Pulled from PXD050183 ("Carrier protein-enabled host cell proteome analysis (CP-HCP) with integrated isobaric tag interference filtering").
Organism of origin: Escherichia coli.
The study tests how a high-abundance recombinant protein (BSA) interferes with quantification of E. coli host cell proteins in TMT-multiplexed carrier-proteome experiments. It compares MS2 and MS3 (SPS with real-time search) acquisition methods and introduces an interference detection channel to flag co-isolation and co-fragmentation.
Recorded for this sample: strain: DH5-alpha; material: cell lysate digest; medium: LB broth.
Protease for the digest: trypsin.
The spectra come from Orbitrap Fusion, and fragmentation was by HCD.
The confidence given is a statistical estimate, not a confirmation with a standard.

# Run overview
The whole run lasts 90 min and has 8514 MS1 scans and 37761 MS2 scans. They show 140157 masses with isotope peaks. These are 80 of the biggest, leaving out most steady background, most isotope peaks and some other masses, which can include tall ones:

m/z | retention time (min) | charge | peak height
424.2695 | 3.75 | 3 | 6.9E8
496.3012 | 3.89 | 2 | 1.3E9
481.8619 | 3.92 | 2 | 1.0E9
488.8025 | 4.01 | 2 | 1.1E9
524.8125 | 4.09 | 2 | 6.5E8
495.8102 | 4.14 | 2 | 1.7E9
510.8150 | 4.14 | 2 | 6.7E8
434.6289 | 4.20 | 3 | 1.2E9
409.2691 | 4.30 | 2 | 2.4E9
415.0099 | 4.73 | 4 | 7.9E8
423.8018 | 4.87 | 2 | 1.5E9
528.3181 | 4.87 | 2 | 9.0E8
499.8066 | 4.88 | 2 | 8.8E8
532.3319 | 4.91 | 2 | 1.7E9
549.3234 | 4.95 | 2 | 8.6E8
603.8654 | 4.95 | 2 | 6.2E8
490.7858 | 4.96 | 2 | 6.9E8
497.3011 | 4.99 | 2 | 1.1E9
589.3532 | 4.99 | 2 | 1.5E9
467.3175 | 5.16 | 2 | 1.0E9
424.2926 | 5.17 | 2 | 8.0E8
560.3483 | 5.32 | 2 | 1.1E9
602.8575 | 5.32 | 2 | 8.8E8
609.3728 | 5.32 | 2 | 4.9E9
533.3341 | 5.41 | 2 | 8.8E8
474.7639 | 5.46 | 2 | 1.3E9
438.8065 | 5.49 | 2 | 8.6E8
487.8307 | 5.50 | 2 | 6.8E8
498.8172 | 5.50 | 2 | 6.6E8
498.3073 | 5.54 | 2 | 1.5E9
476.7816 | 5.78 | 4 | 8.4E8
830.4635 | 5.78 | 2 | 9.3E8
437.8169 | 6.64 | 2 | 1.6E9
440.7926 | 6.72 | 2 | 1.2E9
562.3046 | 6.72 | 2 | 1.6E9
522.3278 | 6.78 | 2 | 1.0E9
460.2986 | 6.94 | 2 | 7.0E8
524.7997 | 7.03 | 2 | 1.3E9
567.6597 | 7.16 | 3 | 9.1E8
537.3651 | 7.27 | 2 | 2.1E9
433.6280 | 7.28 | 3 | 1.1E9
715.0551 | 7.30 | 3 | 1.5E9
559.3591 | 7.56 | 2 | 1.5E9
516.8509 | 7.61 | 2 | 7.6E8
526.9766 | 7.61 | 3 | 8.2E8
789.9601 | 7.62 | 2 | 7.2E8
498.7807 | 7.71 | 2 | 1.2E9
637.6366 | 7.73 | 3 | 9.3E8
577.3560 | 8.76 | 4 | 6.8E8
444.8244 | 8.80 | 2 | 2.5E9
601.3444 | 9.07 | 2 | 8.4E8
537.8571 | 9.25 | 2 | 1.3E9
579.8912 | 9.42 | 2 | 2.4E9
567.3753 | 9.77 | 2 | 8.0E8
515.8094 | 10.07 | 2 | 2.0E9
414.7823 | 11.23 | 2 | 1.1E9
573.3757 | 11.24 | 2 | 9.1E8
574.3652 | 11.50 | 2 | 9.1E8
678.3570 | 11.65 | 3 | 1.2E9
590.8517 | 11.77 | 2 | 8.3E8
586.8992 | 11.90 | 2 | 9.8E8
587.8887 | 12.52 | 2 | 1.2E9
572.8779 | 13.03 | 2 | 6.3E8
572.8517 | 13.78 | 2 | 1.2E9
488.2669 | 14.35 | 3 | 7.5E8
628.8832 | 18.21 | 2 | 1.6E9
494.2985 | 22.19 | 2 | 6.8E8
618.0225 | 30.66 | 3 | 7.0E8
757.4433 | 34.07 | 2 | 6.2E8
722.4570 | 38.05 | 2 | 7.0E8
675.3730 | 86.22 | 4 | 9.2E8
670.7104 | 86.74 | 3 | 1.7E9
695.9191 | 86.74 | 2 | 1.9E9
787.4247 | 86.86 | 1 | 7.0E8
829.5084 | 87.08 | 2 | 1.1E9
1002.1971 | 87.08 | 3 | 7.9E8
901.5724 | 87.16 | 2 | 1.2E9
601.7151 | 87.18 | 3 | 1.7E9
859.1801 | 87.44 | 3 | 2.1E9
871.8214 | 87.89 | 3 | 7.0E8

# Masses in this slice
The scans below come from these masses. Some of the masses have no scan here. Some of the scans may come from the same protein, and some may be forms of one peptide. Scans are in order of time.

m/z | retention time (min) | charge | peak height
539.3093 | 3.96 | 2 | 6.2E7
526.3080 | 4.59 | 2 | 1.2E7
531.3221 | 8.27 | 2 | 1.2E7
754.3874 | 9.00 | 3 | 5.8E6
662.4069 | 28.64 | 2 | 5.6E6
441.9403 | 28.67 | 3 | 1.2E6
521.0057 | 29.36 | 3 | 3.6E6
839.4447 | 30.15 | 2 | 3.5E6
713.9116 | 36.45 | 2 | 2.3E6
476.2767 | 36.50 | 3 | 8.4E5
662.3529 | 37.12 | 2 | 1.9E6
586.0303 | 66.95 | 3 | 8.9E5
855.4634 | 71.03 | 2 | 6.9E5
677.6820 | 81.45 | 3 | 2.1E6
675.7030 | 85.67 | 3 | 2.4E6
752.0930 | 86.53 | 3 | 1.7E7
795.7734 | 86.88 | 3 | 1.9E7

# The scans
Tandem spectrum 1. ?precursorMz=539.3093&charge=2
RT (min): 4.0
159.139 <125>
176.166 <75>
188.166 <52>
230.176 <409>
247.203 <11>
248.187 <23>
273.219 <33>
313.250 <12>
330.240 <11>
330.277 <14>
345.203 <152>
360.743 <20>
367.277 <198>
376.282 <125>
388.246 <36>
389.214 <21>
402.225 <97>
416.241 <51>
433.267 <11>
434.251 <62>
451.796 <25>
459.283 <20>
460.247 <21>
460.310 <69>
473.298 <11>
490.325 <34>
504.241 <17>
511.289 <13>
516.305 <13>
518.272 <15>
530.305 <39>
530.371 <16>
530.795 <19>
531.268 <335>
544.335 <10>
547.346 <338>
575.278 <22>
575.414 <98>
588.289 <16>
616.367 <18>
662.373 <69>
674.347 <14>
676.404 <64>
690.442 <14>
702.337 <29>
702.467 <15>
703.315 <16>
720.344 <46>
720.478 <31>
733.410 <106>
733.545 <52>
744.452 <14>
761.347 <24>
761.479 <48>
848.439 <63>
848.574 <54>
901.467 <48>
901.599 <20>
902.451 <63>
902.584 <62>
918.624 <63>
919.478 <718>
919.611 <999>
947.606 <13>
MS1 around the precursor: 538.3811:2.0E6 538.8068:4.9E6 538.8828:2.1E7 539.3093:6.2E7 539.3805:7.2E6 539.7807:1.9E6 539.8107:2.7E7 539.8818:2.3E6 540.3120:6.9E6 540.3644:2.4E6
Plausible peptides:
  [TMT6plex]-DEGGGGK[TMT6plex] [more likely than not, 70%]
  [TMT6plex]-DGEGGGK[TMT6plex] [less likely, 20%]
These differ by one swap of neighbours.
Source protein: Phage tail protein (Z3313, A0A0H3JJ66), if the peptide is right
Annotated peaks, taking the likeliest candidate: [(345.20, "b(1)"), (376.28, "y(1)"), (473.30, "y(3)-NH3"), (490.33, "y(3)"), (530.31, "precursor-H2O^2"), (530.80, "precursor-NH3^2"), (531.27, "b(3)"), (547.35, "y(4)"), (588.29, "b(4)"), (702.34, "b(6)"), (733.41, "y(6)")]

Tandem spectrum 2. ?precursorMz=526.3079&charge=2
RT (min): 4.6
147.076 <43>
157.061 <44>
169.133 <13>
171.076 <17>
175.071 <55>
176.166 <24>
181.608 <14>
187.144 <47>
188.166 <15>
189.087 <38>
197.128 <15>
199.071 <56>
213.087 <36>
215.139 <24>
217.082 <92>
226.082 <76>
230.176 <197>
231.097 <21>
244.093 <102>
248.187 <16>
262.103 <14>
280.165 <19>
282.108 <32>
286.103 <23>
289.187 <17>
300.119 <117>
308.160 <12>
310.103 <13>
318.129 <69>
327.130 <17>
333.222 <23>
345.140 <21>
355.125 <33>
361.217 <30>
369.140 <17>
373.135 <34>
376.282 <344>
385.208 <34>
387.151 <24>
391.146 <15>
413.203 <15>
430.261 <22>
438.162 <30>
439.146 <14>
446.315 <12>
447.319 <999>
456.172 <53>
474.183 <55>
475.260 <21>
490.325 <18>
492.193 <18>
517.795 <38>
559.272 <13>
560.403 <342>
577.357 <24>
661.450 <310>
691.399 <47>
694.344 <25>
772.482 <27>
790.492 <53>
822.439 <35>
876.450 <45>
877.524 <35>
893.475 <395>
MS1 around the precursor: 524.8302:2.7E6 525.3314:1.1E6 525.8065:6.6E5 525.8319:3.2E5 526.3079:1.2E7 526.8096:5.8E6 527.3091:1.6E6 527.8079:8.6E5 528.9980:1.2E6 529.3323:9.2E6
Plausible peptides: not identified

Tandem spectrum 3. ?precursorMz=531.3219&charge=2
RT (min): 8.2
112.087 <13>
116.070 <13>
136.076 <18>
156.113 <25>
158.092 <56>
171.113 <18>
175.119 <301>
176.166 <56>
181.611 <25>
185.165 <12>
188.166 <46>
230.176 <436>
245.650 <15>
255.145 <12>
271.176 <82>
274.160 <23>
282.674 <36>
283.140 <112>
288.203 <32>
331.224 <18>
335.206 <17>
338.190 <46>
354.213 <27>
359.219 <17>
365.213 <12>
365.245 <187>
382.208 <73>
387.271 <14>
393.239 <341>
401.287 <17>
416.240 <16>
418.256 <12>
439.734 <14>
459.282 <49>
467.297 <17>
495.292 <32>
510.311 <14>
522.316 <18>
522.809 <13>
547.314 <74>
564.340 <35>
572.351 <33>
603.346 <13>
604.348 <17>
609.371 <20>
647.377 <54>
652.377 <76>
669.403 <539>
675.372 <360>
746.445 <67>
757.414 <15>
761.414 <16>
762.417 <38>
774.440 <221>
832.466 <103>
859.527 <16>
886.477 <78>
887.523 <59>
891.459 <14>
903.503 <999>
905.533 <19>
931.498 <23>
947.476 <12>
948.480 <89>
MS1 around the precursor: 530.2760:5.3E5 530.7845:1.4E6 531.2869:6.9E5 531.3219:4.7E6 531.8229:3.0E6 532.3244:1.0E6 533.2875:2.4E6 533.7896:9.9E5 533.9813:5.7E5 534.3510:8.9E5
Plausible peptides:
  [TMT6plex]-YPGQVLR [almost certain, 99%]
Source protein: Potassium binding protein Kbp (kbp, P0ADE6)
Annotated peaks: [(112.09, "Imm-R-NH3"), (136.08, "Imm-Y"), (158.09, "y(1)-NH3"), (175.12, "y(1)"), (271.18, "y(2)-NH3"), (283.14, "internal PGQ"), (288.20, "y(2)"), (335.21, "y(6)^2"), (382.21, "internal PGQV"), (387.27, "y(3)"), (495.29, "internal PGQVL"), (522.32, "precursor-H2O^2"), (522.81, "precursor-NH3^2"), (572.35, "y(5)"), (652.38, "y(6)-NH3"), (669.40, "y(6)"), (675.37, "b(4)"), (757.41, "b(5)-NH3"), (774.44, "b(5)"), (859.53, "a(6)"), (887.52, "b(6)")]

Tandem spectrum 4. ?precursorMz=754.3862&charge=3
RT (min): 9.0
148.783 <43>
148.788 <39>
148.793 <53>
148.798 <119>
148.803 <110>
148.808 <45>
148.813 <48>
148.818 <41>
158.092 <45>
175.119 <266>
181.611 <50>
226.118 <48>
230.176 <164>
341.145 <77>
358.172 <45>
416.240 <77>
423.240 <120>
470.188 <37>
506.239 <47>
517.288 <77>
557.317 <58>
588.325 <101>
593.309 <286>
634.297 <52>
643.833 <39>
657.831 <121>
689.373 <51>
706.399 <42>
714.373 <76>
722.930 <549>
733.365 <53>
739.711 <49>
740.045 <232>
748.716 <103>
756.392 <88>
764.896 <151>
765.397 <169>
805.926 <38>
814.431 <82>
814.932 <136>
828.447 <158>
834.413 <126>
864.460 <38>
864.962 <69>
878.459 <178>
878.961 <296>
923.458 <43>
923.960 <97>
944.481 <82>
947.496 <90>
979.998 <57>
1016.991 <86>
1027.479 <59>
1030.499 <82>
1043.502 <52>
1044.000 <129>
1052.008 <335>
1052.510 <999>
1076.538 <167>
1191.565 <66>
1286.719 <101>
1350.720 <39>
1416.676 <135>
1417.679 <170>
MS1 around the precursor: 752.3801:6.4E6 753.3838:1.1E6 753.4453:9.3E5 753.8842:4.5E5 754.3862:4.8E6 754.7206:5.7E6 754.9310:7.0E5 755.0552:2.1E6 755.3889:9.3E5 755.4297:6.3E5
Plausible peptides:
  [TMT6plex]-GETATRPQDEITVQMAER [almost certain, 99%]
Source protein: Exoribonuclease 2 (rnb, Q8X7D6)
Annotated peaks: [(158.09, "y(1)-NH3"), (175.12, "y(1)"), (341.15, "internal PQD"), (358.17, "y(3)-NH3"), (416.24, "b(2)"), (423.24, "b(6)^2"), (470.19, "internal PQDE"), (506.24, "y(4)"), (517.29, "b(3)"), (588.33, "b(4)"), (593.31, "b(9)^2"), (634.30, "y(5)"), (657.83, "b(10)^2"), (689.37, "b(5)"), (714.37, "b(11)^2"), (733.37, "y(6)"), (748.72, "precursor-NH3^3"), (756.39, "b(12)-NH3^2"), (764.90, "b(12)^2"), (765.40, "b(12)^2 13C"), (805.93, "b(13)-NH3^2"), (814.43, "b(13)^2"), (814.93, "b(13)^2 13C"), (828.45, "b(6)-NH3"), (834.41, "y(7)"), (878.46, "b(14)^2"), (878.96, "b(14)^2 13C"), (923.46, "y(16)^2"), (947.50, "y(8)"), (1076.54, "y(9)"), (1191.57, "y(10)"), (1416.68, "y(12)"), (1417.68, "y(12) 13C")]

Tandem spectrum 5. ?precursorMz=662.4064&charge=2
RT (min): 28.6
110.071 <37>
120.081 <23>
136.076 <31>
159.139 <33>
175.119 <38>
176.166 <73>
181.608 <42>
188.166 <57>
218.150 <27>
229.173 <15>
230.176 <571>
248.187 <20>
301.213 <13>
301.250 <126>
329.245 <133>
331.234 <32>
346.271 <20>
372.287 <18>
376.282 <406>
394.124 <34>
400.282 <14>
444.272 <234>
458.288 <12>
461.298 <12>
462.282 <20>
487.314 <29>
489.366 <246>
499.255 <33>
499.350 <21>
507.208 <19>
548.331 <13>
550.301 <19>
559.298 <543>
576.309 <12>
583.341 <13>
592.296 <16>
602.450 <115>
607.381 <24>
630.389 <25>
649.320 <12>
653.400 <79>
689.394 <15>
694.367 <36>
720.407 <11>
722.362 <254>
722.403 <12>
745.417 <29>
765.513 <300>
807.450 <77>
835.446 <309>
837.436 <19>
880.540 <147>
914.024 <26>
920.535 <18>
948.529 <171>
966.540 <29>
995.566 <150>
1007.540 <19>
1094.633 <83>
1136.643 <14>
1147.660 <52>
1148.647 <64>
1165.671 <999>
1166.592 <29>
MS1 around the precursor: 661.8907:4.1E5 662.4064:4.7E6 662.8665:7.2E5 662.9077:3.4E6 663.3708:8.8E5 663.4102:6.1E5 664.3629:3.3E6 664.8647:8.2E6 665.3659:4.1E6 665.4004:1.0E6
Plausible peptides:
  [TMT6plex]-VDDYIIK[TMT6plex] [almost certain, 99%]
Source protein: Pole-localizer protein TmaR (tmaR, P0A8M8)
Annotated peaks: [(136.08, "Imm-Y"), (301.25, "a(1)"), (329.25, "b(1)"), (376.28, "y(1)"), (444.27, "b(2)"), (489.37, "y(2)"), (559.30, "b(3)"), (602.45, "y(3)"), (653.40, "precursor-H2O^2"), (694.37, "a(4)"), (722.36, "b(4)"), (765.51, "y(4)"), (807.45, "a(5)"), (835.45, "b(5)"), (880.54, "y(5)"), (920.54, "a(6)"), (948.53, "b(6)"), (995.57, "y(6)")]

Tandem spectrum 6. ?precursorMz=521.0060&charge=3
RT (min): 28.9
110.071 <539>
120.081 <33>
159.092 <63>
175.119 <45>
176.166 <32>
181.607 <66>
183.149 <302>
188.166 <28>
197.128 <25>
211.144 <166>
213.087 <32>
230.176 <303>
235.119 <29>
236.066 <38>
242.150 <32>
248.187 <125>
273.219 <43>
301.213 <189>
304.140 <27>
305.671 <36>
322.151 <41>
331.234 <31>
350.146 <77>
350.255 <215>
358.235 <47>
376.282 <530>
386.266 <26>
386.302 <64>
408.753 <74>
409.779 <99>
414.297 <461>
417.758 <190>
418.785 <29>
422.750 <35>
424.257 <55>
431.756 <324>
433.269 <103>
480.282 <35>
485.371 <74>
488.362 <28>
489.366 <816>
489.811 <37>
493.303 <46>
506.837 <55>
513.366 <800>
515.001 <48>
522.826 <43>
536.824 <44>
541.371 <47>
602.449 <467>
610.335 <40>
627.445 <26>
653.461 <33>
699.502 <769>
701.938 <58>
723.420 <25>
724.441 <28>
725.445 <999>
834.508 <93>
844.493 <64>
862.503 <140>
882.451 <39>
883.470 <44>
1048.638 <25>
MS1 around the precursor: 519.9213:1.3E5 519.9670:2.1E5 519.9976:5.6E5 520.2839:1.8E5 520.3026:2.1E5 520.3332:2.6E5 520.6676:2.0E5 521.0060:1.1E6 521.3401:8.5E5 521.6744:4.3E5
Plausible peptides:
  [TMT6plex]-AIVPDHPLLK[TMT6plex] [almost certain, 99%]
Source protein: Exoribonuclease 2 (rnb, Q8X7D6)
Annotated peaks: [(110.07, "Imm-H"), (183.15, "internal PL-CO"), (197.13, "internal VP"), (211.14, "internal PL"), (213.09, "internal PD"), (235.12, "internal HP"), (273.22, "a(1)"), (301.21, "b(1)"), (350.15, "internal PDH"), (350.26, "y(4)^2"), (376.28, "y(1)"), (386.30, "a(2)"), (414.30, "b(2)"), (418.79, "y(5)^2"), (422.75, "b(6)-H2O^2"), (431.76, "b(6)^2"), (480.28, "b(7)^2"), (485.37, "a(3)"), (489.37, "y(2)"), (513.37, "b(3)"), (515.00, "precursor-H2O^3"), (536.82, "b(8)^2"), (602.45, "y(3)"), (699.50, "y(4)"), (725.45, "b(5)"), (834.51, "a(6)"), (844.49, "b(6)-H2O"), (862.50, "b(6)"), (1048.64, "y(7)")]

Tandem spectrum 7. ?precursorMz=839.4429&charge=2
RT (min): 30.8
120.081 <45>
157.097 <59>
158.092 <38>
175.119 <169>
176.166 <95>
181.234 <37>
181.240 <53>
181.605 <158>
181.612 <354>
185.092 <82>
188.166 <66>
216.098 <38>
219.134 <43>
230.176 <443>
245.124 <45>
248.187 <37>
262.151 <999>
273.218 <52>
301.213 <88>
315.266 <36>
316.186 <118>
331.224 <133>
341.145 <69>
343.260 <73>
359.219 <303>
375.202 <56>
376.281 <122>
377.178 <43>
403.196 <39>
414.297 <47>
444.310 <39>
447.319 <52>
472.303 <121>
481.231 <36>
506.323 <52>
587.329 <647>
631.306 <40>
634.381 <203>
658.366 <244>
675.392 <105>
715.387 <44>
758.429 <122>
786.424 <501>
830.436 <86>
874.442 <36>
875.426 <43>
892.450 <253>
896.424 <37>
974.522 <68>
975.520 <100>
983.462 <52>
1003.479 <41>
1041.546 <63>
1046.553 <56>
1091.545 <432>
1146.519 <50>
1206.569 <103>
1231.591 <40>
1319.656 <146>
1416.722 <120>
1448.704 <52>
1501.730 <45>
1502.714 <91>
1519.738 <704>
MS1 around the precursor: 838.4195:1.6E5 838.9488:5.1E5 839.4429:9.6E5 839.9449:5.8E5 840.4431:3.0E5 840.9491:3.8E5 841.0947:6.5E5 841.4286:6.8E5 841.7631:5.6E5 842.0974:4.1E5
Plausible peptides:
  [TMT6plex]-ELDAQPTGFLDSR [almost certain, 99%]
Source protein: Exoribonuclease 2 (rnb, Q8X7D6)
Annotated peaks: [(120.08, "Imm-F"), (158.09, "y(1)-NH3"), (175.12, "y(1)"), (245.12, "y(2)-NH3"), (262.15, "y(2)"), (331.22, "a(1)"), (359.22, "b(1)"), (377.18, "y(3)"), (403.20, "internal PTGF"), (444.31, "a(2)"), (472.30, "b(2)"), (587.33, "b(3)"), (631.31, "internal PTGFLD"), (658.37, "b(4)"), (758.43, "a(5)"), (786.42, "b(5)"), (830.44, "precursor-H2O^2"), (874.44, "y(8)-H2O"), (875.43, "y(8)-NH3"), (892.45, "y(8)"), (1003.48, "y(9)-NH3"), (1041.55, "b(8)"), (1091.55, "y(10)"), (1206.57, "y(11)"), (1319.66, "y(12)"), (1416.72, "b(11)")]

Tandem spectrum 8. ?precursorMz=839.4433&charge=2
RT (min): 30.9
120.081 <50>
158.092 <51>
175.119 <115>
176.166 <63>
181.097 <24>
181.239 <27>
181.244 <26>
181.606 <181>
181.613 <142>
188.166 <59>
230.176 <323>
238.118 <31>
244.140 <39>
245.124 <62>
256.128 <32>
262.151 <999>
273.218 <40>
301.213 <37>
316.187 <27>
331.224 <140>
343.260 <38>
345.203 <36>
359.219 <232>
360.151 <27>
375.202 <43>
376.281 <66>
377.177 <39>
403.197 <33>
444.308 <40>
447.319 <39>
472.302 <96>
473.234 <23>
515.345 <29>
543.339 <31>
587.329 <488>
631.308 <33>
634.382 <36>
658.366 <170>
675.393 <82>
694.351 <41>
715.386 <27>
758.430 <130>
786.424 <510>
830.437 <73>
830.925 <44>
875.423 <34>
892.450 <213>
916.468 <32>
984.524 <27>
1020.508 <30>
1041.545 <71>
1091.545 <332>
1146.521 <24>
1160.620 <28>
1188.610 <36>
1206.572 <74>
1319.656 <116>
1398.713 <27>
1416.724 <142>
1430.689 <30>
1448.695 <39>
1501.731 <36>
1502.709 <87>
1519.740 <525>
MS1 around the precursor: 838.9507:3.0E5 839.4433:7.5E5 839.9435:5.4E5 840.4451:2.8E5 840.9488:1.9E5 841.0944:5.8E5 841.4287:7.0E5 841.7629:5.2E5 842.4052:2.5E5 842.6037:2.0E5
The same precursor as scan 7 and at about the same time. Shared peaks include that scan's b(11), y(1), y(2), y(3), y(8), y(10), y(11) and y(12).
Plausible peptides:
  [TMT6plex]-ELDAQPTGFLDSR [almost certain, 99%]
Source protein: Exoribonuclease 2 (rnb, Q8X7D6)
Annotated peaks: [(120.08, "Imm-F"), (158.09, "y(1)-NH3"), (175.12, "y(1)"), (238.12, "internal PTG-H2O"), (244.14, "y(2)-H2O"), (245.12, "y(2)-NH3"), (256.13, "internal PTG"), (262.15, "y(2)"), (331.22, "a(1)"), (359.22, "b(1)"), (360.15, "y(3)-NH3"), (377.18, "y(3)"), (403.20, "internal PTGF"), (444.31, "a(2)"), (472.30, "b(2)"), (473.23, "y(4)-NH3"), (587.33, "b(3)"), (631.31, "internal PTGFLD"), (658.37, "b(4)"), (694.35, "y(6)"), (786.42, "b(5)"), (830.44, "precursor-H2O^2"), (830.93, "precursor-NH3^2"), (875.42, "y(8)-NH3"), (892.45, "y(8)"), (984.52, "b(7)"), (1020.51, "y(9)"), (1041.55, "b(8)"), (1091.55, "y(10)"), (1160.62, "a(9)"), (1188.61, "b(9)"), (1206.57, "y(11)"), (1319.66, "y(12)"), (1398.71, "b(11)-H2O"), (1416.72, "b(11)")]

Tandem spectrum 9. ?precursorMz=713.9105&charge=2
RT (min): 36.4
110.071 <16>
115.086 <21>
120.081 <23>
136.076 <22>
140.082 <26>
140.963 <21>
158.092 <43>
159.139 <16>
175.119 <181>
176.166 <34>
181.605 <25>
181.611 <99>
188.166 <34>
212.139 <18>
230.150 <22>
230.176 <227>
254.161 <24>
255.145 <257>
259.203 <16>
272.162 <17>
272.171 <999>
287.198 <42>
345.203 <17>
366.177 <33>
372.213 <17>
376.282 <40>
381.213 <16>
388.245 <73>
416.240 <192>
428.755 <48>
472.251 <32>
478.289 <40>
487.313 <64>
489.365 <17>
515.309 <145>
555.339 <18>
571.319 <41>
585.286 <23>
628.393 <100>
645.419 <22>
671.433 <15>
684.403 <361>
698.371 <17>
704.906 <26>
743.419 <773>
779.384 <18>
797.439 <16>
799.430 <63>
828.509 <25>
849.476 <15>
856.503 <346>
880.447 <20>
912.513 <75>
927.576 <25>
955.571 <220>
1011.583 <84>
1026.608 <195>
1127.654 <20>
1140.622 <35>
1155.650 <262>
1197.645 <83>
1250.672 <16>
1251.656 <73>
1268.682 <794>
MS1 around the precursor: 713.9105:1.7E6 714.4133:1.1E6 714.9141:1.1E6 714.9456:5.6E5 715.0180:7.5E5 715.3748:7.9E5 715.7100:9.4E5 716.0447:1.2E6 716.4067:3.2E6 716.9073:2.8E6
Plausible peptides:
  [TMT6plex]-GEVLDIVAEPR [almost certain, 99%]
Source protein: Exoribonuclease 2 (rnb, Q8X7D6)
Annotated peaks: [(158.09, "y(1)-NH3"), (175.12, "y(1)"), (254.16, "y(2)-H2O"), (255.15, "y(2)-NH3"), (272.17, "y(2)"), (388.25, "a(2)"), (416.24, "b(2)"), (472.25, "y(4)"), (487.31, "a(3)"), (515.31, "b(3)"), (571.32, "y(5)"), (628.39, "b(4)"), (684.40, "y(6)"), (704.91, "precursor-H2O^2"), (743.42, "b(5)"), (799.43, "y(7)"), (828.51, "a(6)"), (856.50, "b(6)"), (912.51, "y(8)"), (927.58, "a(7)"), (955.57, "b(7)"), (1011.58, "y(9)"), (1026.61, "b(8)"), (1127.65, "a(9)"), (1140.62, "y(10)"), (1155.65, "b(9)")]

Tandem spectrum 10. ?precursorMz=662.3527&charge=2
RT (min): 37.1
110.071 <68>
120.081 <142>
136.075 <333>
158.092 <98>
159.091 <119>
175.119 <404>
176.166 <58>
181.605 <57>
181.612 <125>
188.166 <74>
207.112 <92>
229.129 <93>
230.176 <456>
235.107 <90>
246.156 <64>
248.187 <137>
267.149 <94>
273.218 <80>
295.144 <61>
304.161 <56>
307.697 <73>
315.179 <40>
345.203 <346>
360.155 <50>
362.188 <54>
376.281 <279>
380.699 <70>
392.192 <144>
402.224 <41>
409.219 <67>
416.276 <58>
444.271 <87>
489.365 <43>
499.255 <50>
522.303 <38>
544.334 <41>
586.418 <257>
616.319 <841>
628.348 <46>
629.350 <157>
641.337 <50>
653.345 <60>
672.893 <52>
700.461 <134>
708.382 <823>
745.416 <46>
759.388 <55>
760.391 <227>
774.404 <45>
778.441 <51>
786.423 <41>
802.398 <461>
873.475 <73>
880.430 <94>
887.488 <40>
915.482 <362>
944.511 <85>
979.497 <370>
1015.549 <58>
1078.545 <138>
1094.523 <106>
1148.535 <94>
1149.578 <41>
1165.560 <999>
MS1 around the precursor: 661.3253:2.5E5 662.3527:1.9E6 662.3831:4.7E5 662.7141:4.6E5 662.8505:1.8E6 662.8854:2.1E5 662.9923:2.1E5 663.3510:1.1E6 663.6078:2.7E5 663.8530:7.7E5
Plausible peptides:
  [TMT6plex]-DVGDWLYAR [almost certain, 99%]
Source protein: Exoribonuclease 2 (rnb, Q8X7D6)
Annotated peaks: [(136.08, "Imm-Y"), (158.09, "y(1)-NH3"), (159.09, "Imm-W"), (175.12, "y(1)"), (207.11, "internal YA-CO"), (229.13, "y(2)-NH3"), (235.11, "internal YA"), (246.16, "y(2)"), (392.19, "y(3)-NH3"), (409.22, "y(3)"), (416.28, "a(2)"), (444.27, "b(2)"), (522.30, "y(4)"), (616.32, "b(4)"), (653.35, "precursor-H2O^2"), (708.38, "y(5)"), (802.40, "b(5)"), (880.43, "y(7)"), (915.48, "b(6)"), (979.50, "y(8)"), (1078.55, "b(7)"), (1149.58, "b(8)")]

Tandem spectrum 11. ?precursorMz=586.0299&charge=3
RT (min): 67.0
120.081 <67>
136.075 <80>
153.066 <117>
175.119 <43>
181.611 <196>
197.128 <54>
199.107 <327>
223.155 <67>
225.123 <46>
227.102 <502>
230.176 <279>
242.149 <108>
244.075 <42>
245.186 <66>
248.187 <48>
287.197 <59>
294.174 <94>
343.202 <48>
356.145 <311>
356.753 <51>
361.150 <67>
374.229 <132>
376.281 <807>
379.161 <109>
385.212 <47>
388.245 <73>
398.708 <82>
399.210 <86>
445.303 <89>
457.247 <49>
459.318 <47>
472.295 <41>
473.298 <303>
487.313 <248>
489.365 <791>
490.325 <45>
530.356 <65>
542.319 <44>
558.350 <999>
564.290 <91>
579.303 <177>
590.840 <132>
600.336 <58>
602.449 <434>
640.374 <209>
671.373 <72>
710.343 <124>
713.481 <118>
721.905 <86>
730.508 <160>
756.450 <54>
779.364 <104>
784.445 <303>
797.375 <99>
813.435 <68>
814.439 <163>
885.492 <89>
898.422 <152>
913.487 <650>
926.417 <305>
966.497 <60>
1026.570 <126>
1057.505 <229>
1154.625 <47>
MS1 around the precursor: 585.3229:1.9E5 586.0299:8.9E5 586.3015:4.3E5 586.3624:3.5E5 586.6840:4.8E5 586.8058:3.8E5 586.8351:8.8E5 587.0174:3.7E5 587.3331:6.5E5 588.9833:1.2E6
Plausible peptides:
  [TMT6plex]-GTVAPEELQLIK[TMT6plex] [almost certain, 99%]
Source protein: Endoribonuclease MazF (mazF, P0AE71)
Annotated peaks: [(245.19, "y(2)^2"), (287.20, "b(1)"), (376.28, "y(1)"), (388.25, "b(2)"), (459.32, "a(3)"), (487.31, "b(3)"), (489.37, "y(2)"), (530.36, "a(4)"), (558.35, "b(4)"), (602.45, "y(3)"), (713.48, "y(4)-NH3"), (730.51, "y(4)"), (756.45, "a(6)"), (784.45, "b(6)"), (885.49, "a(7)"), (913.49, "b(7)"), (1026.57, "b(8)"), (1154.63, "b(9)")]

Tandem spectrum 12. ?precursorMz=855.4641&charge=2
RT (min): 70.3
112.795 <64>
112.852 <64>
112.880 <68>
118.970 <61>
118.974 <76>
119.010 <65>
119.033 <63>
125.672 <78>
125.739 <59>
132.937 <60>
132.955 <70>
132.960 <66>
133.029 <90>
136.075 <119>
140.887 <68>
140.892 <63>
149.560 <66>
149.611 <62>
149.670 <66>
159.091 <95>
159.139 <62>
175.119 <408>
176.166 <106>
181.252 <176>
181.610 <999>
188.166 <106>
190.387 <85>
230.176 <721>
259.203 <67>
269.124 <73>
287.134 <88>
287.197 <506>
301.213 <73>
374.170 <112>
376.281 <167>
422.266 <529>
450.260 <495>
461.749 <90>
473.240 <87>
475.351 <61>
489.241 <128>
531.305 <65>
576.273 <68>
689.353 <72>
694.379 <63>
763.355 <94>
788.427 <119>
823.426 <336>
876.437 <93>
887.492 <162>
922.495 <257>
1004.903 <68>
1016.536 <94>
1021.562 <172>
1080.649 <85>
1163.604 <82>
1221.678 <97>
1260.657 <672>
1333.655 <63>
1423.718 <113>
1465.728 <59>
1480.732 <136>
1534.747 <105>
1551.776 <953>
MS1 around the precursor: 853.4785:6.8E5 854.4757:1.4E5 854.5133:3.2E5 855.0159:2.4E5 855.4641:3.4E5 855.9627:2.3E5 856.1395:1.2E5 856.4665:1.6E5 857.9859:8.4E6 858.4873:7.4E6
Plausible peptides:
  [TMT6plex]-GYPFEVVLSGQER [almost certain, 99%]
Source protein: Endoribonuclease MazF (mazF, P0AE71)
Annotated peaks: [(136.08, "Imm-Y"), (175.12, "y(1)"), (287.13, "y(2)-NH3"), (374.17, "internal PFE"), (450.26, "b(2)"), (473.24, "internal PFEV"), (489.24, "y(4)"), (576.27, "y(5)"), (689.35, "y(6)"), (694.38, "b(4)"), (788.43, "y(7)"), (823.43, "b(5)"), (887.49, "y(8)"), (922.50, "b(6)"), (1016.54, "y(9)"), (1021.56, "b(7)"), (1163.60, "y(10)"), (1221.68, "b(9)"), (1260.66, "y(11)"), (1423.72, "y(12)")]

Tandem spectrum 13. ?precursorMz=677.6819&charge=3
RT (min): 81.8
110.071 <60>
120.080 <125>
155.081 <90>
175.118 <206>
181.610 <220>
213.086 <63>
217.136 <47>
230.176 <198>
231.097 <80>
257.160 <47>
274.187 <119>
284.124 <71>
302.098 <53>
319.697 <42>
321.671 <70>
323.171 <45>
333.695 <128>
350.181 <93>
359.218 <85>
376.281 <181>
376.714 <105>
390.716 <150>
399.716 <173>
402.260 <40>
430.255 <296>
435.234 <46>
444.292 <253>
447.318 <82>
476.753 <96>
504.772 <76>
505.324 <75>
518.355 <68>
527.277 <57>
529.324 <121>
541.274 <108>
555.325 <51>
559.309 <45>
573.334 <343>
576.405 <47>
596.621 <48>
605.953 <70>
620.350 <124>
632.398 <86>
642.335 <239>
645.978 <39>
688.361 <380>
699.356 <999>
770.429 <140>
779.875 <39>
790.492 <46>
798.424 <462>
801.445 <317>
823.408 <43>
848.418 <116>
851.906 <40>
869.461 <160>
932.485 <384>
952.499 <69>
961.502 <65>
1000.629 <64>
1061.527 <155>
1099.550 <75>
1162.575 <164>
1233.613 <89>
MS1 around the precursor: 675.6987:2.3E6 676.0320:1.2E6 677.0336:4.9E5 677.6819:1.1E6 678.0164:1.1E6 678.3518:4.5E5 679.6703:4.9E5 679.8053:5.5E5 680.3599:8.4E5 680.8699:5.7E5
Plausible peptides:
  [TMT6plex]-EAPDGVATEMLDEGLVR [almost certain, 99%]
Source protein: Exoribonuclease 2 (rnb, Q8X7D6)
Annotated peaks: [(175.12, "y(1)"), (213.09, "internal PD"), (231.10, "internal TE"), (257.16, "y(2)-NH3"), (274.19, "y(2)"), (284.12, "internal APD"), (302.10, "internal DEG"), (444.29, "y(4)"), (555.33, "y(5)-H2O"), (573.33, "y(5)"), (642.34, "b(4)"), (688.36, "y(6)"), (699.36, "b(5)"), (798.42, "b(6)"), (801.45, "y(7)"), (869.46, "b(7)"), (932.49, "y(8)"), (952.50, "b(8)-H2O"), (1061.53, "y(9)"), (1099.55, "b(9)"), (1162.58, "y(10)"), (1233.61, "y(11)")]

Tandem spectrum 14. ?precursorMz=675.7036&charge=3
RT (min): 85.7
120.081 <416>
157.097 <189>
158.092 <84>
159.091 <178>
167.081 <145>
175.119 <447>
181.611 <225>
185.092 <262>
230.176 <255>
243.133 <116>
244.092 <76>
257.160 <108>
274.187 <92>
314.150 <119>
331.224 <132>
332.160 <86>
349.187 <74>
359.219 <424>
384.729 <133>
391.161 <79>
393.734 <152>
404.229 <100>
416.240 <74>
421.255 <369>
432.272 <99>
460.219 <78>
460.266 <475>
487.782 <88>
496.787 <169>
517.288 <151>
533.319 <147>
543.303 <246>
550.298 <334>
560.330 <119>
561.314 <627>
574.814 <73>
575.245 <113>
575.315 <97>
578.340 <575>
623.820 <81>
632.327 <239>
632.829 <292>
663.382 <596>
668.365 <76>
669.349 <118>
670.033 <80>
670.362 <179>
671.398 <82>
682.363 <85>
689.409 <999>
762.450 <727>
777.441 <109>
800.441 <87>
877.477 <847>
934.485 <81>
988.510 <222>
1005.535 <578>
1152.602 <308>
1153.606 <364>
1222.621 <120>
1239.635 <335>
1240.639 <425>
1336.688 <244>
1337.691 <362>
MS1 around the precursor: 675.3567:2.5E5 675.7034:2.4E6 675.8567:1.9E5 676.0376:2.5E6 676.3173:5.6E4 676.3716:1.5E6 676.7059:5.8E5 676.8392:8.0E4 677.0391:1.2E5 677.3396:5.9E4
Plausible peptides:
  ETTK[TMT6plex]PSFQDVLEFVR [almost certain, 99%]
Source protein: Pole-localizer protein TmaR (tmaR, P0A8M8)
Annotated peaks: [(120.08, "Imm-F"), (157.10, "internal PS-CO"), (158.09, "y(1)-NH3"), (167.08, "internal PS-H2O"), (175.12, "y(1)"), (185.09, "internal PS"), (243.13, "internal LE"), (244.09, "internal QD"), (257.16, "y(2)-NH3"), (274.19, "y(2)"), (314.15, "internal PSF-H2O"), (332.16, "internal PSF"), (384.73, "b(5)-H2O^2"), (391.16, "internal FQD"), (393.73, "b(5)^2"), (404.23, "y(3)-NH3"), (421.26, "y(3)"), (460.22, "internal PSFQ"), (550.30, "y(4)"), (574.81, "b(8)^2"), (575.25, "internal PSFQD"), (575.32, "b(8)^2 13C"), (632.33, "b(9)^2"), (632.83, "b(9)^2 13C"), (663.38, "y(5)"), (671.40, "b(4)-H2O"), (689.41, "b(4)"), (762.45, "y(6)"), (877.48, "y(7)"), (988.51, "y(8)-NH3"), (1005.54, "y(8)"), (1152.60, "y(9)"), (1153.61, "y(9) 13C"), (1239.64, "y(10)"), (1240.64, "y(10) 13C"), (1336.69, "y(11)"), (1337.69, "y(11) 13C")]

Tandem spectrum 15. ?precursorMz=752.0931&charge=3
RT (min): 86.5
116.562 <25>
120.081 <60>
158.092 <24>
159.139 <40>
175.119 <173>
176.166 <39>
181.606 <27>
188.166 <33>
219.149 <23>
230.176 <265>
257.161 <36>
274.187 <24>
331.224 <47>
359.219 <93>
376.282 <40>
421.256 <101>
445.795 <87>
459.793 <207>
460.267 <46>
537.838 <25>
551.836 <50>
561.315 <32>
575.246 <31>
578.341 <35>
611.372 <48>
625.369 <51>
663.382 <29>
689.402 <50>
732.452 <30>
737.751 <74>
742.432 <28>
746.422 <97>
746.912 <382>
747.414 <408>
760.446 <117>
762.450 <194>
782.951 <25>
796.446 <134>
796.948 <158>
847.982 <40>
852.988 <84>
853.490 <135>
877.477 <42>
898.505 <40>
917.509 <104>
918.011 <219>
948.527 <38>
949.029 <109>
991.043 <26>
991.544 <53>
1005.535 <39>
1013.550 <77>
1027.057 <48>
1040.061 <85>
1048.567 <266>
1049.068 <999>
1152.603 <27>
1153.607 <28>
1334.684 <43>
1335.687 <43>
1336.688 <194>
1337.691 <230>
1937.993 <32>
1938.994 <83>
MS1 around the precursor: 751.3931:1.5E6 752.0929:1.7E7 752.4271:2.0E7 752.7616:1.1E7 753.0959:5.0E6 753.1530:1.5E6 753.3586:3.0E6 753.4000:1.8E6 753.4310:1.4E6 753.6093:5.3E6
Against scan 14, this peptide measures about 229.17 Da heavier. Shared peaks include scan 14's y(2), y(3), y(5), y(6), y(7), y(8), y(9) and y(11). Shifted by that mass, divided by the ion's charge: that scan's b(8)^2 to 689.40, b(9)^2 to 746.91.
Plausible peptides:
  [TMT6plex]-ETTK[TMT6plex]PSFQDVLEFVR [almost certain, 99%]
Source protein: Pole-localizer protein TmaR (tmaR, P0A8M8)
Annotated peaks: [(120.08, "Imm-F"), (158.09, "y(1)-NH3"), (175.12, "y(1)"), (257.16, "y(2)-NH3"), (274.19, "y(2)"), (331.22, "a(1)"), (359.22, "b(1)"), (421.26, "y(3)"), (459.79, "b(4)^2"), (460.27, "b(2)"), (551.84, "b(6)^2"), (561.32, "b(3)"), (575.25, "internal PSFQD"), (625.37, "b(7)^2"), (663.38, "y(5)"), (689.40, "b(8)^2"), (746.42, "precursor-NH3^3"), (746.91, "b(9)^2"), (747.41, "b(9)^2 13C"), (762.45, "y(6)"), (796.45, "b(10)^2"), (796.95, "b(10)^2 13C"), (852.99, "b(11)^2"), (853.49, "b(11)^2 13C"), (877.48, "y(7)"), (917.51, "b(12)^2"), (918.01, "b(12)^2 13C"), (948.53, "y(14)^2"), (991.04, "b(13)^2"), (991.54, "b(13)^2 13C"), (1005.54, "y(8)"), (1152.60, "y(9)"), (1153.61, "y(9) 13C"), (1336.69, "y(11)"), (1337.69, "y(11) 13C")]

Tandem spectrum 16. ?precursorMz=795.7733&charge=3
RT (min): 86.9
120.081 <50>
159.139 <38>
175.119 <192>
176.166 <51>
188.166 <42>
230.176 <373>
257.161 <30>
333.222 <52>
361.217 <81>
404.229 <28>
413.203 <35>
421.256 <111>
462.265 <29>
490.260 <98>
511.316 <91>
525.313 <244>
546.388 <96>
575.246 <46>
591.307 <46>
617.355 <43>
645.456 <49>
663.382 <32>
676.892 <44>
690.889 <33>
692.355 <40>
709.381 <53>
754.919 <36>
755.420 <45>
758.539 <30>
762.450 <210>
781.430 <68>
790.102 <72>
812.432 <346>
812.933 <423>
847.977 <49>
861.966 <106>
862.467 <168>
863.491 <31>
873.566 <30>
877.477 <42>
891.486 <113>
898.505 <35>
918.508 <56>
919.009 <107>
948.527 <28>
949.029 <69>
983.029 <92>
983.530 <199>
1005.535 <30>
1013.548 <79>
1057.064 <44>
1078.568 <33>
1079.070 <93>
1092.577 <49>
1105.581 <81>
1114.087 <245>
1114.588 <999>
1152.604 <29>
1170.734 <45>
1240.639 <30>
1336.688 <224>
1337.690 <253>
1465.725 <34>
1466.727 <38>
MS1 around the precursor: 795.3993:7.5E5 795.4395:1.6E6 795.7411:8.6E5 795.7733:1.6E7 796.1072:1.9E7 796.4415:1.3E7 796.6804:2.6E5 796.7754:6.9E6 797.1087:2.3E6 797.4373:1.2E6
Against scan 15, this peptide measures about 131.04 Da heavier. Shared peaks include that scan's y(3), y(5), y(6), y(7), y(8), y(9), y(11) and y(14)^2. Shifted by that mass, divided by the ion's charge: scan 15's b(1) to 490.26 (b(2) here), b(2) to 591.31 (b(3) here), b(3) to 692.36 (b(4) here), b(4)^2 to 525.31 (b(5)^2 here), b(6)^2 to 617.36 (b(7)^2 here).
Plausible peptides:
  [TMT6plex]-METTK[TMT6plex]PSFQDVLEFVR [almost certain, 99%]
Source protein: Pole-localizer protein TmaR (tmaR, P0A8M8)
Annotated peaks: [(120.08, "Imm-F"), (175.12, "y(1)"), (257.16, "y(2)-NH3"), (333.22, "a(1)"), (361.22, "b(1)"), (404.23, "y(3)-NH3"), (421.26, "y(3)"), (462.27, "a(2)"), (490.26, "b(2)"), (525.31, "b(5)^2"), (575.25, "internal PSFQD"), (591.31, "b(3)"), (617.36, "b(7)^2"), (663.38, "y(5)"), (690.89, "b(8)^2"), (692.36, "b(4)"), (754.92, "b(9)^2"), (755.42, "b(9)^2 13C"), (762.45, "y(6)"), (790.10, "precursor-NH3^3"), (812.43, "b(10)^2"), (812.93, "b(10)^2 13C"), (861.97, "b(11)^2"), (862.47, "b(11)^2 13C"), (877.48, "y(7)"), (918.51, "b(12)^2"), (919.01, "b(12)^2 13C"), (948.53, "y(14)^2"), (983.03, "b(13)^2"), (983.53, "b(13)^2 13C"), (1005.54, "y(8)"), (1152.60, "y(9)"), (1336.69, "y(11)"), (1337.69, "y(11) 13C")]

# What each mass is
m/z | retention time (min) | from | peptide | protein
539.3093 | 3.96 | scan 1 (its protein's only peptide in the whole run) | [TMT6plex]-DEGGGGK[TMT6plex] (uncertain) | Phage tail protein (A0A0H3JJ66), if the peptide is right (rests on one peptide)
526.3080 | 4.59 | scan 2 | unknown | -
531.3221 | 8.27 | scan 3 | [TMT6plex]-YPGQVLR | kbp
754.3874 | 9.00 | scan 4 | [TMT6plex]-GETATRPQDEITVQMAER | rnb
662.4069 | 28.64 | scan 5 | [TMT6plex]-VDDYIIK[TMT6plex] | tmaR
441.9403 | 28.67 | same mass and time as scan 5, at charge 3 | [TMT6plex]-VDDYIIK[TMT6plex] | tmaR
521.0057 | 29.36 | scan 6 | [TMT6plex]-AIVPDHPLLK[TMT6plex] | rnb
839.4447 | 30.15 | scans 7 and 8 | [TMT6plex]-ELDAQPTGFLDSR | rnb
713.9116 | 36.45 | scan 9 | [TMT6plex]-GEVLDIVAEPR | rnb
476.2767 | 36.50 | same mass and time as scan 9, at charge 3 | [TMT6plex]-GEVLDIVAEPR | rnb
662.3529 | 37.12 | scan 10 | [TMT6plex]-DVGDWLYAR | rnb
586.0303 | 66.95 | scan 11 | [TMT6plex]-GTVAPEELQLIK[TMT6plex] | mazF
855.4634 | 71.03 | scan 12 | [TMT6plex]-GYPFEVVLSGQER | mazF
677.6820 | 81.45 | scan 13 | [TMT6plex]-EAPDGVATEMLDEGLVR | rnb
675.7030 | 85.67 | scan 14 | ETTK[TMT6plex]PSFQDVLEFVR | tmaR
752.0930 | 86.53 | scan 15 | [TMT6plex]-ETTK[TMT6plex]PSFQDVLEFVR | tmaR
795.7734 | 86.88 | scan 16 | [TMT6plex]-METTK[TMT6plex]PSFQDVLEFVR | tmaR

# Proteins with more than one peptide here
- Scans 4, 6, 7, 8, 9, 10 and 13: 6 peptides of Exoribonuclease 2 (rnb, Q8X7D6). These scans cover residues 98-107, 173-189, 372-382, 455-467, 517-534 and 544-552 of its 644 residues.
- Scans 5, 14, 15 and 16: 3 peptides of Pole-localizer protein TmaR (tmaR, P0A8M8). These scans cover residues 1-16 and 76-82 of its 109 residues.
- Scans 11 and 12: 2 peptides of Endoribonuclease MazF (mazF, P0AE71). These scans cover residues 57-69 and 92-103 of its 111 residues.